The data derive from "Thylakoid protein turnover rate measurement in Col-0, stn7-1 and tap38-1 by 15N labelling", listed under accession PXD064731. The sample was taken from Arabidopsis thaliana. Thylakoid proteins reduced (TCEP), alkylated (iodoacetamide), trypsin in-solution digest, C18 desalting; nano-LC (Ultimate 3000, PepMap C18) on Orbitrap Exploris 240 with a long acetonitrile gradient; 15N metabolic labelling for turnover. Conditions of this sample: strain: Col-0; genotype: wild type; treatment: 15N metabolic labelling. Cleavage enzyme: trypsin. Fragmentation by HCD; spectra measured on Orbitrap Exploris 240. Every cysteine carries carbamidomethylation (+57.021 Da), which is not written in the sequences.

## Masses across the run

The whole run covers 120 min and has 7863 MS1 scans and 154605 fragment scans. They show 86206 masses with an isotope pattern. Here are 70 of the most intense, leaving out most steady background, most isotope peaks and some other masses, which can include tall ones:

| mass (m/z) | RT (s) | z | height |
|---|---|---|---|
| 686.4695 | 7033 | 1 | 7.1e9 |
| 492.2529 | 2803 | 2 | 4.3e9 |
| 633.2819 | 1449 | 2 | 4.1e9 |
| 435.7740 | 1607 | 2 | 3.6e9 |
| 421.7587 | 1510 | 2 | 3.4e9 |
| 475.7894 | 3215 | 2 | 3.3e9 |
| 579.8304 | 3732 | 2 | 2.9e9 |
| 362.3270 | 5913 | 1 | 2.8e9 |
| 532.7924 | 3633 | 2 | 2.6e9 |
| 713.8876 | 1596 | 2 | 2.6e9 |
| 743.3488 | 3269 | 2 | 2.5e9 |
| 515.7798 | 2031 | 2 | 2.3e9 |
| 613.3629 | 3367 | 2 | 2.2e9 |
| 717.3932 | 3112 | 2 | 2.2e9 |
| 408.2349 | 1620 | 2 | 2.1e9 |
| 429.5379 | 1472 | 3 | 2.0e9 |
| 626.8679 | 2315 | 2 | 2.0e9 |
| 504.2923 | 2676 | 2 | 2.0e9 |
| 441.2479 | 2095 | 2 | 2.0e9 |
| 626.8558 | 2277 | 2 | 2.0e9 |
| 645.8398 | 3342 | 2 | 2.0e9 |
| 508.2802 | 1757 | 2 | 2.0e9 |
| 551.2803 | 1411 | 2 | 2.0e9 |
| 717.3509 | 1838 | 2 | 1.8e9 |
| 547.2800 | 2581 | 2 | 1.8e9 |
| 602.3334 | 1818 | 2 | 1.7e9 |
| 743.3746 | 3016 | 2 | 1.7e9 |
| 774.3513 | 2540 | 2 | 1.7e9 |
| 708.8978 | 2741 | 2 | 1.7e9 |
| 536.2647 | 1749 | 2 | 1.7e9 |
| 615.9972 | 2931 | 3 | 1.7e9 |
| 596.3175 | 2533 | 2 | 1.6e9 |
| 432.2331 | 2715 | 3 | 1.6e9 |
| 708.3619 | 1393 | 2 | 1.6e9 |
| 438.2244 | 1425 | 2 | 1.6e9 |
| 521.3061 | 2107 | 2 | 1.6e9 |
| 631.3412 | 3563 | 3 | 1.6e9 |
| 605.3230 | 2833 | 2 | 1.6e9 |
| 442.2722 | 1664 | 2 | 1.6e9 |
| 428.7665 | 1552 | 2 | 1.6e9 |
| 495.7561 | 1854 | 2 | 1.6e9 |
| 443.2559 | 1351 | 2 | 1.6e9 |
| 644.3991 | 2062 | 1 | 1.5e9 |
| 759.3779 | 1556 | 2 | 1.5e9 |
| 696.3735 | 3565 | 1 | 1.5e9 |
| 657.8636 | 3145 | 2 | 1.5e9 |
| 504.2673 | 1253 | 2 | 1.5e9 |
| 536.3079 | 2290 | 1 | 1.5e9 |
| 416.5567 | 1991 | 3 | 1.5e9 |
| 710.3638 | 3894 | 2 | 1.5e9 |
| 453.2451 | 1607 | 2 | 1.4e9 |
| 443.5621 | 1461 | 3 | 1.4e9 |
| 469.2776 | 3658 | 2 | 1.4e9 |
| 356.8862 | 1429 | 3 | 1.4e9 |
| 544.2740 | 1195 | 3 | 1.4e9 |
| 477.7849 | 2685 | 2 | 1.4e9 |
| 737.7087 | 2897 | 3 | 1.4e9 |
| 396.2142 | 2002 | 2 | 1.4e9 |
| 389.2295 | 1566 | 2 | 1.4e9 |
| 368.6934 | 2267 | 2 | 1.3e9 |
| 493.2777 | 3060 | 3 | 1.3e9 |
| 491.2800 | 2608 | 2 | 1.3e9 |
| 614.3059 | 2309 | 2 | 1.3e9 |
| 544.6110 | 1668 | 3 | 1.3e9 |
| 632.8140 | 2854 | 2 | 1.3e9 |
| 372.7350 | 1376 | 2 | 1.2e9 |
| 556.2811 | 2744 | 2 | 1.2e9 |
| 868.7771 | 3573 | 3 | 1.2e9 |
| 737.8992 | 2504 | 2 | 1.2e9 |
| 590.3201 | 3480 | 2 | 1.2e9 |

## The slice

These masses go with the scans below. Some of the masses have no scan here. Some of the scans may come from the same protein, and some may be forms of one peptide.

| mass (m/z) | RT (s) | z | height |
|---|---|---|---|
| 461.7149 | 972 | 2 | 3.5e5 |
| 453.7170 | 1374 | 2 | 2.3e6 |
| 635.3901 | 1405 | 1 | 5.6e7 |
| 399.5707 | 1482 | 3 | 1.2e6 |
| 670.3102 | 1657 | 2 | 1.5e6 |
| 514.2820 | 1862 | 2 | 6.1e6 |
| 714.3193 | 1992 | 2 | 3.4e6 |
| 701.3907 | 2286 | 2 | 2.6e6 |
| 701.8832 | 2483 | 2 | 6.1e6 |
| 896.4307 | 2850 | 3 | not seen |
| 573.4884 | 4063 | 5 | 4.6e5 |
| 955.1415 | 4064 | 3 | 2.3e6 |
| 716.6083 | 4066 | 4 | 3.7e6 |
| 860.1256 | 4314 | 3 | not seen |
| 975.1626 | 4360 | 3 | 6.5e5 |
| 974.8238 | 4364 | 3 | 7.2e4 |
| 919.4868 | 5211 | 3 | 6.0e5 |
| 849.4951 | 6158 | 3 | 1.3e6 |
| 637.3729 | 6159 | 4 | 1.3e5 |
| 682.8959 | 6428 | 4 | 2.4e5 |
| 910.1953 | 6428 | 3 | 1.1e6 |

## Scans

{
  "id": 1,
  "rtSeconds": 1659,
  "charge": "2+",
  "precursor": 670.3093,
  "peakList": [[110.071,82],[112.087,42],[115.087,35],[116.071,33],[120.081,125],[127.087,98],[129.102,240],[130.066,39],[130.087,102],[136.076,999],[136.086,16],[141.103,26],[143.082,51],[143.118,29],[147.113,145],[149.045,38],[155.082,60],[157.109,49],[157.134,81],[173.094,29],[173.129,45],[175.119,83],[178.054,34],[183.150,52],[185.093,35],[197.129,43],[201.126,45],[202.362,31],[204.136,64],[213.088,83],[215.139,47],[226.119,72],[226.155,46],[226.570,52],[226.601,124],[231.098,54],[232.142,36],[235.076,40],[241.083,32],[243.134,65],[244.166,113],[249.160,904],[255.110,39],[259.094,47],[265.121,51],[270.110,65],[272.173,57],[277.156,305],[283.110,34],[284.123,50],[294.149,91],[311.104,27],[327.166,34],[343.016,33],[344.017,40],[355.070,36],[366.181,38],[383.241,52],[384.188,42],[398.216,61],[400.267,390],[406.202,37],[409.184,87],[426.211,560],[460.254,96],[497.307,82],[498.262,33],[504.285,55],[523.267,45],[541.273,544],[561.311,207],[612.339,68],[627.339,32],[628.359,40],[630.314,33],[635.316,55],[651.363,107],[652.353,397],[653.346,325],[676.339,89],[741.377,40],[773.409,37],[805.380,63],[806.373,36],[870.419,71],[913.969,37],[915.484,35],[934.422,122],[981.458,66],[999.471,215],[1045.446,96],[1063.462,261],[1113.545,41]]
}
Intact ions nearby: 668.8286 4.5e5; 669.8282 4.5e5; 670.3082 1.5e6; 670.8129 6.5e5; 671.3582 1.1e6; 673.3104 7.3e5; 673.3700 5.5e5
Ion assignments:
129.102	y1-H2O
130.087	y1-NH3
136.076	immonium Y
147.113	y1
249.160	a2
270.110	int(DGP)
277.156	b2
294.149	y2
406.202	b3
497.307	y5-CH4SO
504.285	y4
561.311	y5
612.339	y6-CH4SO
676.339	y6
741.377	y7-CH4SO
805.380	y7
870.419	y8-CH4SO
934.422	y8
999.471	y9-CH4SO
1045.446	y9-H2O
1063.462	y9
Rank 1: YLEEEDGPLM(ox)K (prob. 0.99)
From: Outer envelope pore protein 16-3, chloroplastic/mitochondrial (OEP163, O48528)

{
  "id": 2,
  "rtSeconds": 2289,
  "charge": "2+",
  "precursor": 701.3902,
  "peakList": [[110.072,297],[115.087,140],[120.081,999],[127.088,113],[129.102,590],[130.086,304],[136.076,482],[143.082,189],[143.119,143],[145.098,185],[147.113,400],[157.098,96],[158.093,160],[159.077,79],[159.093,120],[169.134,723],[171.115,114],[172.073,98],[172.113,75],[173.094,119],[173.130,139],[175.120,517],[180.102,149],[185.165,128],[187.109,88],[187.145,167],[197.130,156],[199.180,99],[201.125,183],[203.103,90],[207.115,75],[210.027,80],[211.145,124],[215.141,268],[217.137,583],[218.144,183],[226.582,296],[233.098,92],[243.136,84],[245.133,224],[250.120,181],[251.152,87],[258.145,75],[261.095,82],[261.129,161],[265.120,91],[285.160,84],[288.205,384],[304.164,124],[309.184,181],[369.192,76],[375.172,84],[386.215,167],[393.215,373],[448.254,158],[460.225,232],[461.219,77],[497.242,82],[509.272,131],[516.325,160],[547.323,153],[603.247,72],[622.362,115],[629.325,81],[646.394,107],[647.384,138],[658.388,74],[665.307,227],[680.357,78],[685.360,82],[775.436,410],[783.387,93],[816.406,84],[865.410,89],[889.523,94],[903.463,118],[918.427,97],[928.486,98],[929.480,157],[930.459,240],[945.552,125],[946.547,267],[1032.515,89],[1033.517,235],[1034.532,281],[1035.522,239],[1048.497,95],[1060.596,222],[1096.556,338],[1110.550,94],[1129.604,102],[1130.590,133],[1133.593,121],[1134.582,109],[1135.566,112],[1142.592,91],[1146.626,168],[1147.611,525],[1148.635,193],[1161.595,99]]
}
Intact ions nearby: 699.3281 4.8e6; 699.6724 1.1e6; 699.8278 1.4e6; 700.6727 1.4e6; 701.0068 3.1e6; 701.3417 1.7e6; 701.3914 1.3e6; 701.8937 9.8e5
Ion assignments:
115.087	a2
143.082	b2
158.093	y1-NH3
175.120	y1
448.254	y4
497.242	b6-NH3
547.323	y5
646.394	y6
775.436	y7
945.552	y9
1129.604	y11-NH3
1146.626	y11
Rank 1: AAISNGIEVVSVSR (prob. 0.90)
From: Uncharacterized protein At1g32220, chloroplastic (At1g32220, Q9FVR6)

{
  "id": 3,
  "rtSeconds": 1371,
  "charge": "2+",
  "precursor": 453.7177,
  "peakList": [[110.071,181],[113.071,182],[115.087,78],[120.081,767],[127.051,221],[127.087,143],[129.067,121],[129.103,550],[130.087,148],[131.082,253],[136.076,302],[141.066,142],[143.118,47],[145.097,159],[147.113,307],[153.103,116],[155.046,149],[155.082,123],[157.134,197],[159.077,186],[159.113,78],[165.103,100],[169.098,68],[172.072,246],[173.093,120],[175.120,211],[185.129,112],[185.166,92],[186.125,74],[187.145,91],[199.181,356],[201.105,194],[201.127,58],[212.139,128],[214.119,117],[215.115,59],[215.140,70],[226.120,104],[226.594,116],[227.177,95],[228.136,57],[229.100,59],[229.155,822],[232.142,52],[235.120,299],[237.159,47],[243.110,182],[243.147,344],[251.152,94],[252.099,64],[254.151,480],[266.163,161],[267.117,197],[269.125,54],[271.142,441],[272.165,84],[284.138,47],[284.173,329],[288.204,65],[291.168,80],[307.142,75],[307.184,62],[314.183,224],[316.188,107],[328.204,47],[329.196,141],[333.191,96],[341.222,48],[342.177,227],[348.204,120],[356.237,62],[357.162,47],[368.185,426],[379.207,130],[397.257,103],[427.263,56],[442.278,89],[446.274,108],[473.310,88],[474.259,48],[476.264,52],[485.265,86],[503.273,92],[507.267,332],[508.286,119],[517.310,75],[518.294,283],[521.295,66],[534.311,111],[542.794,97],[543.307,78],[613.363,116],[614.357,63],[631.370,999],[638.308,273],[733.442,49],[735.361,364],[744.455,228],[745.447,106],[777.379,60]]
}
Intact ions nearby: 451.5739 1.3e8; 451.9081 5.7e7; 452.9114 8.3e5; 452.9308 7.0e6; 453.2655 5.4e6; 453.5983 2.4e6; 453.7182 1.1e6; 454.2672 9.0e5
Ion assignments:
120.081	immonium F
155.046	b2-NH3
172.072	b2
175.120	y1
215.115	y2-NH3
232.142	y2
252.099	b3-NH3
269.125	b3
368.185	y6^2
379.207	y3
507.267	y4
638.308	y5
735.361	y6
Rank 1: GNPMQFGR (prob. 0.99)
From: Signal recognition particle 43 kDa protein, chloroplastic (CAO, O22265)

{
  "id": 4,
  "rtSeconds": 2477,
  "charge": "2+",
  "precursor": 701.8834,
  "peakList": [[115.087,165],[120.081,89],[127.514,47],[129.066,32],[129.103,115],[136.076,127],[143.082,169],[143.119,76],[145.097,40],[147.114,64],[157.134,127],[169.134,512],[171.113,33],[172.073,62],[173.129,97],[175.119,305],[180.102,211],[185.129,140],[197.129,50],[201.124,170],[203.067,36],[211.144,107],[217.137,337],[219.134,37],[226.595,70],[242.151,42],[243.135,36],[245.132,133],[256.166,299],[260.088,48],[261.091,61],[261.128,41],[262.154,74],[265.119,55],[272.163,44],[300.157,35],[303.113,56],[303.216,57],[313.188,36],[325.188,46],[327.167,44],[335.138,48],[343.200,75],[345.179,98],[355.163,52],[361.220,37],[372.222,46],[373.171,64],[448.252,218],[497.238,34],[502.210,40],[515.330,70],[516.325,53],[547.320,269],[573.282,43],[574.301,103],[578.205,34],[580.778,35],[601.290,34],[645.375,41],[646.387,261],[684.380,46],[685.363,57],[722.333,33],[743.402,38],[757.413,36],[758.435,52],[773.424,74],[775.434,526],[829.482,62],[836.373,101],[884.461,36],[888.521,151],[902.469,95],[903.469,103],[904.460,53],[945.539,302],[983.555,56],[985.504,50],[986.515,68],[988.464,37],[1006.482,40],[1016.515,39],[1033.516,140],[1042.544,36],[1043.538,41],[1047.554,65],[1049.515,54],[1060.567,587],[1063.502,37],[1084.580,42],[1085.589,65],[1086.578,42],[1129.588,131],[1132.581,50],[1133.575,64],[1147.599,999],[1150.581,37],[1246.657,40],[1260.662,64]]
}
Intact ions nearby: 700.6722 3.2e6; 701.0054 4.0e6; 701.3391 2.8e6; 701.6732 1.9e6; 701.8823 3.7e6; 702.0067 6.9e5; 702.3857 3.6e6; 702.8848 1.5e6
Compared with scan 2, this peptide measures about 0.99 Da heavier. Recurring here: that scan's b2, y1, y4, y5, y6, y7 and y9. Moved by the same mass: that scan's y11 to 1147.599.
Ion assignments:
115.087	a2
143.082	b2
143.119	int(GI-CO)
157.134	int(AI-CO)
171.113	int(GI)
173.129	int(IS-CO)
175.119	y1
185.129	int(AI)
201.124	int(IS)
203.067	int(SN(deam))
243.135	int(IE)
256.166	b3
260.088	int(SN(deam)G)
262.154	y2
272.163	int(AIS)
300.157	int(GIE)
325.188	b4-H2O
343.200	b4
361.220	y3
373.171	int(ISN(deam)G)
448.252	y4
497.238	b6-H2O
547.320	y5
574.301	y11^2
646.387	y6
775.434	y7
888.521	y8
945.539	y9
1042.544	b11
1043.538	y10-NH3
1060.567	y10
1129.588	y11-H2O
1147.599	y11
Rank 1: AAISN(deam)GIEVVSVSR (prob. 0.99)
From: Uncharacterized protein At1g32220, chloroplastic (At1g32220, Q9FVR6)

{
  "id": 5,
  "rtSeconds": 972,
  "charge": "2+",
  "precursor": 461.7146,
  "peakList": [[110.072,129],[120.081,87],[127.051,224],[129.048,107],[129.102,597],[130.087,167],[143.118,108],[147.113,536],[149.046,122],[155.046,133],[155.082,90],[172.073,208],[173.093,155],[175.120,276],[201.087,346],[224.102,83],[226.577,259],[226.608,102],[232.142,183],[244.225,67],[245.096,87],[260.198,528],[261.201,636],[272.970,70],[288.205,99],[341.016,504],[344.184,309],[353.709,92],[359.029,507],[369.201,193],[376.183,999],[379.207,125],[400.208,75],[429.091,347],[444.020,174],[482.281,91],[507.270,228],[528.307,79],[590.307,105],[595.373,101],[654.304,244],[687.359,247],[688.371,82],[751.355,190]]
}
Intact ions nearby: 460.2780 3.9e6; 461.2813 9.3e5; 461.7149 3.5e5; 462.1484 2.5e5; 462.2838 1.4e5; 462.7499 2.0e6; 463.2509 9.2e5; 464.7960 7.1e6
Against scan 3, this peptide measures about 15.99 Da heavier. Recurring here: that scan's b2, y1, y2, y3 and y4. Moved by the same mass, divided by the ion's charge: scan 3's y5 to 654.304, y6 to 751.355, y6^2 to 376.183.
Ion assignments:
120.081	immonium F
155.046	b2-NH3
172.073	b2
175.120	y1
232.142	y2
344.184	y6-CH4SO^2
376.183	y6^2
379.207	y3
507.270	y4
590.307	y5-CH4SO
654.304	y5
687.359	y6-CH4SO
751.355	y6
Rank 1: GNPM(ox)QFGR (prob. 0.99)
From: Signal recognition particle 43 kDa protein, chloroplastic (CAO, O22265)

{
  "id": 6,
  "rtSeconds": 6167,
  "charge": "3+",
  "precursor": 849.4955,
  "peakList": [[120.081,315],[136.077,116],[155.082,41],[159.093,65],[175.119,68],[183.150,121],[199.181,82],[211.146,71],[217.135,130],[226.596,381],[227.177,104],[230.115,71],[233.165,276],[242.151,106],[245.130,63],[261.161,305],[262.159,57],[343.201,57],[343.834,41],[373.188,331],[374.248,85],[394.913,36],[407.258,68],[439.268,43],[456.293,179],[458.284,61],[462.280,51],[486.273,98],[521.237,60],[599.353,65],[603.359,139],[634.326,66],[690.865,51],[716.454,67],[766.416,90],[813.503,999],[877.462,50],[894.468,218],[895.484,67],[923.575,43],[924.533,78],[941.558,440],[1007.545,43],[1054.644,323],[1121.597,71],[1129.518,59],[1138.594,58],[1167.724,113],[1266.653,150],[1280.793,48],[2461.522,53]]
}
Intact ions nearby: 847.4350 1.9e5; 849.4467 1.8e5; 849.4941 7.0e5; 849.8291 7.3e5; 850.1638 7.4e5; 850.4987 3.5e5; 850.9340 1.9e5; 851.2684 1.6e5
Ion assignments:
120.081	immonium F
136.077	immonium Y
175.119	y1
183.150	int(PL-CO)
199.181	int(II-CO)
211.146	int(PL)
217.135	int(PF-CO)
227.177	int(II)
230.115	int(TQ)
233.165	a2
242.151	int(QI)
245.130	int(PF)
261.161	b2
343.201	int(ITQ)
373.188	int(QPF)
374.248	b3
407.258	y7^2
439.268	y4-NH3
456.293	y4
486.273	int(PFQI)
521.237	int(TQYQ)
599.353	int(PFQIL)
603.359	b5
716.454	y6
766.416	b6
813.503	y7
877.462	b7-NH3
894.468	b7
924.533	y8-NH3
941.558	y8
1054.644	y9
1138.594	b9
1167.724	y10
1266.653	b10
1280.793	y11
Rank 1: FIITQYQPFQILIQPLFPAIR (prob. 0.99)
From: Protein TIC 20-v, chloroplastic (TIC20-V, Q9FM67)

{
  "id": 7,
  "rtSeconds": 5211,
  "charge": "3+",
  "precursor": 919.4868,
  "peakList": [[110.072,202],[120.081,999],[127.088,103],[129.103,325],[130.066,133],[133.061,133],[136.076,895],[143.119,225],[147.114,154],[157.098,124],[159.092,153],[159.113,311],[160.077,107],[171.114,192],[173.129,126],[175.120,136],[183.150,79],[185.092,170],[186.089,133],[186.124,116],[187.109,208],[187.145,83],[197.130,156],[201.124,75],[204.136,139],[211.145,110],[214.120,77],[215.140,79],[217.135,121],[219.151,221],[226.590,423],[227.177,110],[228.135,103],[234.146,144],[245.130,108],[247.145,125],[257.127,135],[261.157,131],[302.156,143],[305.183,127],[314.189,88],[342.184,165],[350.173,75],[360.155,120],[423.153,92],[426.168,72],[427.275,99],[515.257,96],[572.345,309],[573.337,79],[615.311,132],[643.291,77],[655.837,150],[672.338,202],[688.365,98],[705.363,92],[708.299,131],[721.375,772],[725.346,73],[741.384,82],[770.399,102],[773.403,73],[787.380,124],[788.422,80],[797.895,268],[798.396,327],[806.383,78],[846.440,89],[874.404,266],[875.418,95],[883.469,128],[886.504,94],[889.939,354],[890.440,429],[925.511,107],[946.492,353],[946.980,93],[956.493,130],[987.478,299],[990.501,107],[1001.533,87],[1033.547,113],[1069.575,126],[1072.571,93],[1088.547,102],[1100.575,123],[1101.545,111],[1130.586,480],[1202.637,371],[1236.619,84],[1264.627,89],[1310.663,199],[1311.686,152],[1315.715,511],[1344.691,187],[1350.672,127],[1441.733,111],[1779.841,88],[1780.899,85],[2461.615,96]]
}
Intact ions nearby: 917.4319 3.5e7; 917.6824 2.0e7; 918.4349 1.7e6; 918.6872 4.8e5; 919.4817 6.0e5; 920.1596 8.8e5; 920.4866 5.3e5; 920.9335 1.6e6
Ion assignments:
110.072	immonium H
120.081	immonium F
129.103	y1-H2O
136.076	immonium Y
147.114	y1
186.124	y2-H2O
187.109	y2-NH3
204.136	y2
219.151	a2
247.145	b2
305.183	y3
342.184	int(PPF)
423.153	int(SN(deam)GY)
615.311	y5
672.338	y6
721.375	y13^2
874.404	y8
925.511	b8
987.478	y9
1100.575	y10
1202.637	b10
1315.715	b11
1344.691	y12
1441.733	y13
Rank 1: FVLITVHDYNLPPFILSN(deam)GYFTGK (prob. 0.95)
From: Uncharacterized protein At1g32220, chloroplastic (At1g32220, Q9FVR6)

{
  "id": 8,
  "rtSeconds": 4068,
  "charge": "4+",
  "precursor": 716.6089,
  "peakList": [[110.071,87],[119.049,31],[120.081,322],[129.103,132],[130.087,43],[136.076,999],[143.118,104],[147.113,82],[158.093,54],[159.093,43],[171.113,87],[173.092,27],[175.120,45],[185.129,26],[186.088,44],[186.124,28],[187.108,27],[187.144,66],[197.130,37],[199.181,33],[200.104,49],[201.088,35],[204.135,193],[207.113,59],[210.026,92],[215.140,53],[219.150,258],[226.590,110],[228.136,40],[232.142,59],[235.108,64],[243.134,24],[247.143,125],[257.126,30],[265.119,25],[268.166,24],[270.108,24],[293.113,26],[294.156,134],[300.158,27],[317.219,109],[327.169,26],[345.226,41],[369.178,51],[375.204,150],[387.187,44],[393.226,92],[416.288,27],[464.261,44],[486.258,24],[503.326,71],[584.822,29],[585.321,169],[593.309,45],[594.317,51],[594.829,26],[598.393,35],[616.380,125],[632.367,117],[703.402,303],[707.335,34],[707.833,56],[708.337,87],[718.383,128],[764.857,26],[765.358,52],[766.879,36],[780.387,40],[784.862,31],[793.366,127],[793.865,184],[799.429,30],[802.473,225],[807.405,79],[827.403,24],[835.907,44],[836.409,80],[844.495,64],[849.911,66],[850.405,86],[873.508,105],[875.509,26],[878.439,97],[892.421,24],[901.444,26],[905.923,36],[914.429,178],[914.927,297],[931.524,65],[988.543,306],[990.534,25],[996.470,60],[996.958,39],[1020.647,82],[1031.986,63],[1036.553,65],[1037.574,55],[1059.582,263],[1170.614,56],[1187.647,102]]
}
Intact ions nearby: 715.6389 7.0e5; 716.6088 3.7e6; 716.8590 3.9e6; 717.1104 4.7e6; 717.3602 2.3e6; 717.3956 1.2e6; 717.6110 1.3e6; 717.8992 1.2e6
Ion assignments:
110.071	immonium H
129.103	a2
130.087	y1-NH3
136.076	immonium Y
143.118	int(VA-CO)
147.113	y1
171.113	int(VA)
173.092	int(AE-CO)
186.124	y2-H2O
187.108	y2-NH3
201.088	int(AE)
204.135	y2
207.113	int(YA-CO)
215.140	int(LE-CO)
235.108	int(YA)
243.134	int(LE)
265.119	int(YE-CO)
293.113	int(YE)
294.156	b3
300.158	int(VAE)
317.219	y3
387.187	int(VAES)
393.226	b4
416.288	y4
464.261	b5
503.326	y5
593.309	b6
632.367	y6
703.402	y7
707.335	b13^2
707.833	b13^2 M+1
708.337	b7
764.857	b14^2
784.862	b15-NH3^2
793.366	b15^2
793.865	b15^2 M+1
802.473	y8
807.405	b8
849.911	b16^2
850.405	b16^2 M+1
873.508	y9
878.439	b9
905.923	b17-NH3^2
914.429	b17^2
914.927	b17^2 M+1
988.543	b10-H2O
1036.553	y10
Rank 1: GVHVAEDVAKDYEDGLEYAVAESVIGK (prob. 0.99)
From: Signal recognition particle 43 kDa protein, chloroplastic (CAO, O22265)
Another precursor seems to contribute: FVQAGSEVSALLGR/2 at m/z 717.39, with y1 175.120, y2 232.142, b2 247.143, y3 345.226, b3 375.204, y6 616.380, y8 844.495, y9 931.524, y11 1059.582, y12 1187.647

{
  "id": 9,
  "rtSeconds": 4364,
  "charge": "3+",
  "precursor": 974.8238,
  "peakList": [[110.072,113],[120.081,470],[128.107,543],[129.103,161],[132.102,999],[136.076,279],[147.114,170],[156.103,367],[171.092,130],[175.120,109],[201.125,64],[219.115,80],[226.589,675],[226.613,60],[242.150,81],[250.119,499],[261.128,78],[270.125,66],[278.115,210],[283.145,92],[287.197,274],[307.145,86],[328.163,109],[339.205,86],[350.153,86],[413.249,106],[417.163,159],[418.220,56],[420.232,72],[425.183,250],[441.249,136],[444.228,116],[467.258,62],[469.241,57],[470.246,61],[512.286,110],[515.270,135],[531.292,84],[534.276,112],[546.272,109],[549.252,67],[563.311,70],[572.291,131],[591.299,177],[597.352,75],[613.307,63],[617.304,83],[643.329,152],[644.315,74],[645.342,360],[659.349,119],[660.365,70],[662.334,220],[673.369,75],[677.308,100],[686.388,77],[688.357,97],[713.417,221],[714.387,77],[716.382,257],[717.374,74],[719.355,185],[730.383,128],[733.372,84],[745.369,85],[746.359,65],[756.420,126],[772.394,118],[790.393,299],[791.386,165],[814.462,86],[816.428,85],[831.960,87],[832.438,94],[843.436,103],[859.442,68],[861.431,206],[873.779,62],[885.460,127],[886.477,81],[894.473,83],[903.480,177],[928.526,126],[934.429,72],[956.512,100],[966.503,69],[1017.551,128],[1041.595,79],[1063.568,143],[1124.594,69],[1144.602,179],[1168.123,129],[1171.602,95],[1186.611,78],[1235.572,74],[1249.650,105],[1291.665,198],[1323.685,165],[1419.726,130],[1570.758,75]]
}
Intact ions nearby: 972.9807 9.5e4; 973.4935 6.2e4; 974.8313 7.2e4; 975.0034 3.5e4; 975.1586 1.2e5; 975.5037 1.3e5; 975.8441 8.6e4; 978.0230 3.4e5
Ion assignments:
110.072	immonium H
120.081	immonium F
129.103	y1-H2O
136.076	immonium Y
147.114	y1
250.119	a2
278.115	b2
307.145	y2
339.205	int(PQL)
420.232	y3
425.183	b3
645.342	y5
716.382	y6
719.355	b12^2
928.526	y8
1017.551	y18^2
1124.594	y20^2
1168.123	y21^2
1235.572	b10-H2O
1249.650	y22^2
Rank 1: NYFYSDVLNHIASHGYILVAPQLCK (prob. 0.99)
From: Chlorophyllase-1 (CLH1, O22527)

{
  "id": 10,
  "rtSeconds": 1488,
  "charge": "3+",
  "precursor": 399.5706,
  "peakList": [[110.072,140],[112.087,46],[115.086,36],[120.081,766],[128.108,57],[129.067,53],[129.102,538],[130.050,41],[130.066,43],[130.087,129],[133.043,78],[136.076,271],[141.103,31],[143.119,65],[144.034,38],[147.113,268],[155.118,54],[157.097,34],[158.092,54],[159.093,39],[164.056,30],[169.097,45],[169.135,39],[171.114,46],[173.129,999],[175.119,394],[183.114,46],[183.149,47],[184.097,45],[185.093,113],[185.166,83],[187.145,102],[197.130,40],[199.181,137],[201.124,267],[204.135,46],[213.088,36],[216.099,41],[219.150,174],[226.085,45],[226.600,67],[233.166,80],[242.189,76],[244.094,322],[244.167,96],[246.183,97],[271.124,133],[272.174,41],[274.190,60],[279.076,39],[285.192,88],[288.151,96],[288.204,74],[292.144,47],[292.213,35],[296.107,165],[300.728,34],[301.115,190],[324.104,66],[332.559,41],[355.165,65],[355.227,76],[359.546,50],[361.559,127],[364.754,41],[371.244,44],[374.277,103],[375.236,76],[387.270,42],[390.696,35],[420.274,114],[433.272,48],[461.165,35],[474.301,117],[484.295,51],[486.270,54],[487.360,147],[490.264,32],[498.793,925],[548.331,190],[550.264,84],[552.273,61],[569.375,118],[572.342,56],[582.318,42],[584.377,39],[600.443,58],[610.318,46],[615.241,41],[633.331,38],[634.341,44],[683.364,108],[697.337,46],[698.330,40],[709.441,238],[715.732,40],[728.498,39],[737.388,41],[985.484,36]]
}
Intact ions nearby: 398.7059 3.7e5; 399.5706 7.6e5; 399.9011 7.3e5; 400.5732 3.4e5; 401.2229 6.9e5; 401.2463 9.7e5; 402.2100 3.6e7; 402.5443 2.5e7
Ion assignments:
112.087	immonium R-NH3
158.092	y1-NH3
173.129	a2
175.119	y1
183.114	b2-H2O
201.124	b2
288.204	y2
355.227	y6^2
387.270	y3
433.272	y7^2
498.793	y8^2
548.331	y9^2
709.441	y6
Rank 1: TVMRPPQVLR (prob. 0.99)
From: Eukaryotic translation initiation factor 2 subunit beta (EIF2B, Q41969)

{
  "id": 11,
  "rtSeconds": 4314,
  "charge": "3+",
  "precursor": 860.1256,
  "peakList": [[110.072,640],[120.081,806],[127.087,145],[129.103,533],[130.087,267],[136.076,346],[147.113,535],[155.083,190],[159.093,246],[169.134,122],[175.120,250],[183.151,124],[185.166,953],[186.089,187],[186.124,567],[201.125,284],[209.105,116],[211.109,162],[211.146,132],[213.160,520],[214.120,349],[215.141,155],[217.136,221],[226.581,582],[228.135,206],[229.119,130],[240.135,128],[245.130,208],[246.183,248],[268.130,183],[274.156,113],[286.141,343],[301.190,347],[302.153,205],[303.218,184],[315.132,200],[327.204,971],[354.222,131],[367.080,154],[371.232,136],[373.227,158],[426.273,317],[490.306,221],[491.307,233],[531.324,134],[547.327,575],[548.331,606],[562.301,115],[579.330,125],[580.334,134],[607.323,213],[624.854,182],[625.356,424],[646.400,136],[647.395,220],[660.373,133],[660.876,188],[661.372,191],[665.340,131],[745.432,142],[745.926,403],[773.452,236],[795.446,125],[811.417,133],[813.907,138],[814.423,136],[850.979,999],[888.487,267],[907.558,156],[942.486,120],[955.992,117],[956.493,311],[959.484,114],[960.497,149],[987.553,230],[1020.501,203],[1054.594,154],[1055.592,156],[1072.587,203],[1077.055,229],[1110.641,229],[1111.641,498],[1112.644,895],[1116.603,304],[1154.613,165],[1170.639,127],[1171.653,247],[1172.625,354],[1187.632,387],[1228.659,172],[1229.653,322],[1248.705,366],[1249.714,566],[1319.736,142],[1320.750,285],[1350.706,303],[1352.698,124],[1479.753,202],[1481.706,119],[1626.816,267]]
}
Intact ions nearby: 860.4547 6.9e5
Ion assignments:
120.081	immonium F
136.076	immonium Y
175.120	y1
185.166	a2
213.160	b2
303.218	y2
315.132	int(EGQ)
327.204	b3
426.273	b4
531.324	y4
773.452	y6
813.907	y13^2
888.487	y7
955.992	y16^2
987.553	y8
1020.501	y17^2
1077.055	y18^2
1116.603	y9
1187.632	y10
1228.659	b11
1350.706	y11
1479.753	y12
1626.816	y13
Rank 1: VINVLEGQVFEYAEVDEIVEKR (prob. 0.98)
From: Signal recognition particle 43 kDa protein, chloroplastic (CAO, O22265)

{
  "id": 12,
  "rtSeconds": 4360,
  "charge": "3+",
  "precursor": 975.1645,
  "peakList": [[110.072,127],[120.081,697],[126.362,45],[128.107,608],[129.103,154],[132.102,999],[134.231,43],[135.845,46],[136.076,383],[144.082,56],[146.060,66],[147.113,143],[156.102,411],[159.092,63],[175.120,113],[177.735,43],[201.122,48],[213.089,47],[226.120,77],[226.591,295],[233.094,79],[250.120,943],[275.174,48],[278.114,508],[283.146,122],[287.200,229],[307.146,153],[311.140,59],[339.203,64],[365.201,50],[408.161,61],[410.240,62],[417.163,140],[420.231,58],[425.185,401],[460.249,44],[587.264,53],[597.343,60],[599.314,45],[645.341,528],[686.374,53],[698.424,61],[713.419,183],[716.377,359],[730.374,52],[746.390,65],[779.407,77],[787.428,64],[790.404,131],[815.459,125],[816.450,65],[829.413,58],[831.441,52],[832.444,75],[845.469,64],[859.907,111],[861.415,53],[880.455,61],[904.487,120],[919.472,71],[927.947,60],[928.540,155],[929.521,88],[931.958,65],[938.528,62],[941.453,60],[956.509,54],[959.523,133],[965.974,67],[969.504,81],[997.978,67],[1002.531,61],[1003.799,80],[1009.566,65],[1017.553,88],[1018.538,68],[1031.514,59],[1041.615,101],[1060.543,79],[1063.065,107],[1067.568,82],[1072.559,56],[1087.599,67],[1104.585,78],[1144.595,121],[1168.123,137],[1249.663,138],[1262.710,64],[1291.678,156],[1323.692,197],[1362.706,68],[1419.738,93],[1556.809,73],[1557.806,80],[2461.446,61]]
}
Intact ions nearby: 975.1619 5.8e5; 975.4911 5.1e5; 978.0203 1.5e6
Ion assignments:
110.072	immonium H
120.081	immonium F
129.103	y1-H2O
136.076	immonium Y
147.113	y1
226.120	int(PQ)
250.120	a2
278.114	b2
283.146	int(YF-CO)
307.146	y2
311.140	int(YF)
339.203	int(PQL)
408.161	b3-NH3
410.240	int(APQL)
420.231	y3
425.185	b3
645.341	y5
716.377	y6
815.459	y7
859.907	b15^2
928.540	y8
941.453	b16^2
997.978	b17^2
1017.553	y18^2
1041.615	y9
1168.123	y21^2
1249.663	y22^2
1556.809	y14
1557.806	y14 M+1
Rank 1: NYFYSDVLNHIASHGYILVAPQLCK as its M+1 isotope (prob. 0.99)
From: Chlorophyllase-1 (CLH1, O22527)

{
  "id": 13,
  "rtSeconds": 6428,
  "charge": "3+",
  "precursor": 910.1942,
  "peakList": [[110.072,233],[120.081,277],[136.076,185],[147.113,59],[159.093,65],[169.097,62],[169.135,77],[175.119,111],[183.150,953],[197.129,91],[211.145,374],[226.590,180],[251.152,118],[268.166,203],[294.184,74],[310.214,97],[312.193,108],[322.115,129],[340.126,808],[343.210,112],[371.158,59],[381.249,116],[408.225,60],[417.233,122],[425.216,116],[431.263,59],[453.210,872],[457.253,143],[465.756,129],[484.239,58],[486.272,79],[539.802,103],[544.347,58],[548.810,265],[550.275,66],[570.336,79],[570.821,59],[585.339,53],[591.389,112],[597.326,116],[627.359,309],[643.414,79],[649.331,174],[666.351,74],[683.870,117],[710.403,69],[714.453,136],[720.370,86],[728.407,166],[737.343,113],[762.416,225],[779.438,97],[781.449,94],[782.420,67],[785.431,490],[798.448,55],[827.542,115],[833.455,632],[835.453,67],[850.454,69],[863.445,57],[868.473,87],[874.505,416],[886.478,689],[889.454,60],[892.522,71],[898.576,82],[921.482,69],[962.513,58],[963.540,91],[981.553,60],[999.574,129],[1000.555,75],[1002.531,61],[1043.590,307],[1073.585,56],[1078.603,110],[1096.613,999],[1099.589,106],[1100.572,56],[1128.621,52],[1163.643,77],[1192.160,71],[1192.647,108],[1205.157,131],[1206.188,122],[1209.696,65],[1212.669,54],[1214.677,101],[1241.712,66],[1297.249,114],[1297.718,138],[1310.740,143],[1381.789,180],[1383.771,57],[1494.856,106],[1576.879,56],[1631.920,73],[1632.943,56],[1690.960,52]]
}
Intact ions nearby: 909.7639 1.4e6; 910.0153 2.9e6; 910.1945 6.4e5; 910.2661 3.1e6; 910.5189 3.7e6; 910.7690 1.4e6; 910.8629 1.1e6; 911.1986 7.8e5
Ion assignments:
147.113	y1
431.263	y4
544.347	y5
643.414	y6
666.351	b7-H2O
714.453	y7
779.438	b8-H2O
827.542	y8
874.505	y17^2
892.522	b9-H2O
898.576	y9
1241.712	y12
1632.943	y16-H2O
Rank 1: SLPASDLILAPPVNVDDLALAVINAVK (prob. 0.90)
From: Uncharacterized protein At1g32220, chloroplastic (At1g32220, Q9FVR6)
Another precursor seems to contribute: DSHIPVLAPLPIGFAVFMVHLATIPITGTGINPAR/4 at m/z 909.76, with y1 175.119, b3 340.126, y3 343.210, b4 453.210, y4 457.253, y5 570.336, y6 627.359, b6 649.331, y7 728.407, b7 762.416, y8 785.431, b8 833.455, y9 886.478, b10 1043.590, y11 1096.613, y12 1209.696, y13 1310.740, y14 1381.789, y16 1631.920

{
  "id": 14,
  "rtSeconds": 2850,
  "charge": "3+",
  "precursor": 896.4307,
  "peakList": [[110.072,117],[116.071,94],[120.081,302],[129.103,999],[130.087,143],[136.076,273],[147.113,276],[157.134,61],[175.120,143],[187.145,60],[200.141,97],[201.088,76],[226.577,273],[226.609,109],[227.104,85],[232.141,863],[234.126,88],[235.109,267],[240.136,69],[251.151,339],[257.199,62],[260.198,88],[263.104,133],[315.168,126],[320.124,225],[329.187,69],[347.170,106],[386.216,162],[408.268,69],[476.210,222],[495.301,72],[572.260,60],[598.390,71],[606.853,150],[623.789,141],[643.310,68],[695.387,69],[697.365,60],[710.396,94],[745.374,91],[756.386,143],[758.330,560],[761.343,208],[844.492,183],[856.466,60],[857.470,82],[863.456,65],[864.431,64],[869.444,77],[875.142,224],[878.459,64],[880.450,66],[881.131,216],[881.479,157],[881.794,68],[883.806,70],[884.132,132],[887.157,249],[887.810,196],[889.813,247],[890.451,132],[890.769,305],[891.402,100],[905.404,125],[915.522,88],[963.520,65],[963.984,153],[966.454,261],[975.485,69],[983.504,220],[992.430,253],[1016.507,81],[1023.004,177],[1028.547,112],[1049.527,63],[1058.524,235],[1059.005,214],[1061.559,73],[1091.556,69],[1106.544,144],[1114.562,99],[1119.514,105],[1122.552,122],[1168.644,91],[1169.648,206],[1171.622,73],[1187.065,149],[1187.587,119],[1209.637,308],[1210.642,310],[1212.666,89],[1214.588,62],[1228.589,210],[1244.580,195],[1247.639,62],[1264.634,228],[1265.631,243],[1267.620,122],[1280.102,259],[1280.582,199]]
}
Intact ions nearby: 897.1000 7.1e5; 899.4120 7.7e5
Ion assignments:
175.120	y1
200.141	b2
232.141	y2
315.168	b3
347.170	y3
476.210	y4
572.260	b5
623.789	y11^2
643.310	b6
756.386	b7
761.343	y7
890.769	prec-NH3^3
963.984	b17^2
966.454	y17^2
1023.004	y18^2
1058.524	y19^2
1106.544	b20^2
1122.552	y20^2
1187.065	y21^2
1228.589	b22^2
1244.580	y22^2
1280.102	y23^2
Rank 1: KADEQALSQLLEDRDVDAVDEN(deam)GR (prob. 0.99)
From: Signal recognition particle 43 kDa protein, chloroplastic (CAO, O22265)

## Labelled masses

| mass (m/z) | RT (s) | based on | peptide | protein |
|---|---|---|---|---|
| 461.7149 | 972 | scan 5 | GNPM(ox)QFGR | CAO |
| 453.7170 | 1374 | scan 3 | GNPMQFGR | CAO |
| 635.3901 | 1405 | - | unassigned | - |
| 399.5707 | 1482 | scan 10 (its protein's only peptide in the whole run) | TVMRPPQVLR | EIF2B (rests on one peptide) |
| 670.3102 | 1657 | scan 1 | YLEEEDGPLM(ox)K | OEP163 |
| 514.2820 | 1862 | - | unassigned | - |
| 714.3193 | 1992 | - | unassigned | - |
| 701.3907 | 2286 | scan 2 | AAISNGIEVVSVSR | At1g32220 |
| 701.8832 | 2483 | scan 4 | AAISN(deam)GIEVVSVSR | At1g32220 |
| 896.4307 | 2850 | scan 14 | KADEQALSQLLEDRDVDAVDEN(deam)GR | CAO |
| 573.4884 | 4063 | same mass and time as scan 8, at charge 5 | GVHVAEDVAKDYEDGLEYAVAESVIGK | CAO |
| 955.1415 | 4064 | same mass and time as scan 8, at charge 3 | GVHVAEDVAKDYEDGLEYAVAESVIGK | CAO |
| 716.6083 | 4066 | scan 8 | GVHVAEDVAKDYEDGLEYAVAESVIGK | CAO |
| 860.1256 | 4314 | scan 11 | VINVLEGQVFEYAEVDEIVEKR | CAO |
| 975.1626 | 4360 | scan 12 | NYFYSDVLNHIASHGYILVAPQLCK as its M+1 isotope | CLH1 |
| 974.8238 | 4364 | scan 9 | NYFYSDVLNHIASHGYILVAPQLCK | CLH1 |
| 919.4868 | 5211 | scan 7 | FVLITVHDYNLPPFILSN(deam)GYFTGK | At1g32220 |
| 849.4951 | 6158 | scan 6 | FIITQYQPFQILIQPLFPAIR | TIC20-V |
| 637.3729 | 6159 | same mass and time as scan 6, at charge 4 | FIITQYQPFQILIQPLFPAIR | TIC20-V |
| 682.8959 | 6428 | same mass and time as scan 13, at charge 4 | SLPASDLILAPPVNVDDLALAVINAVK | At1g32220 |
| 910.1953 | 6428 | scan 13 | SLPASDLILAPPVNVDDLALAVINAVK | At1g32220 |

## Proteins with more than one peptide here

- Scans 2, 4, 7 and 13: 3 peptides of Uncharacterized protein At1g32220, chloroplastic (At1g32220, Q9FVR6). These scans cover residues 81-94, 166-189 and 248-274 of its 296 residues.
- Scans 3, 5, 8, 11 and 14: 4 peptides of Signal recognition particle 43 kDa protein, chloroplastic (CAO, O22265). These scans cover residues 138-161, 244-251, 258-279 and 302-328 of its 373 residues.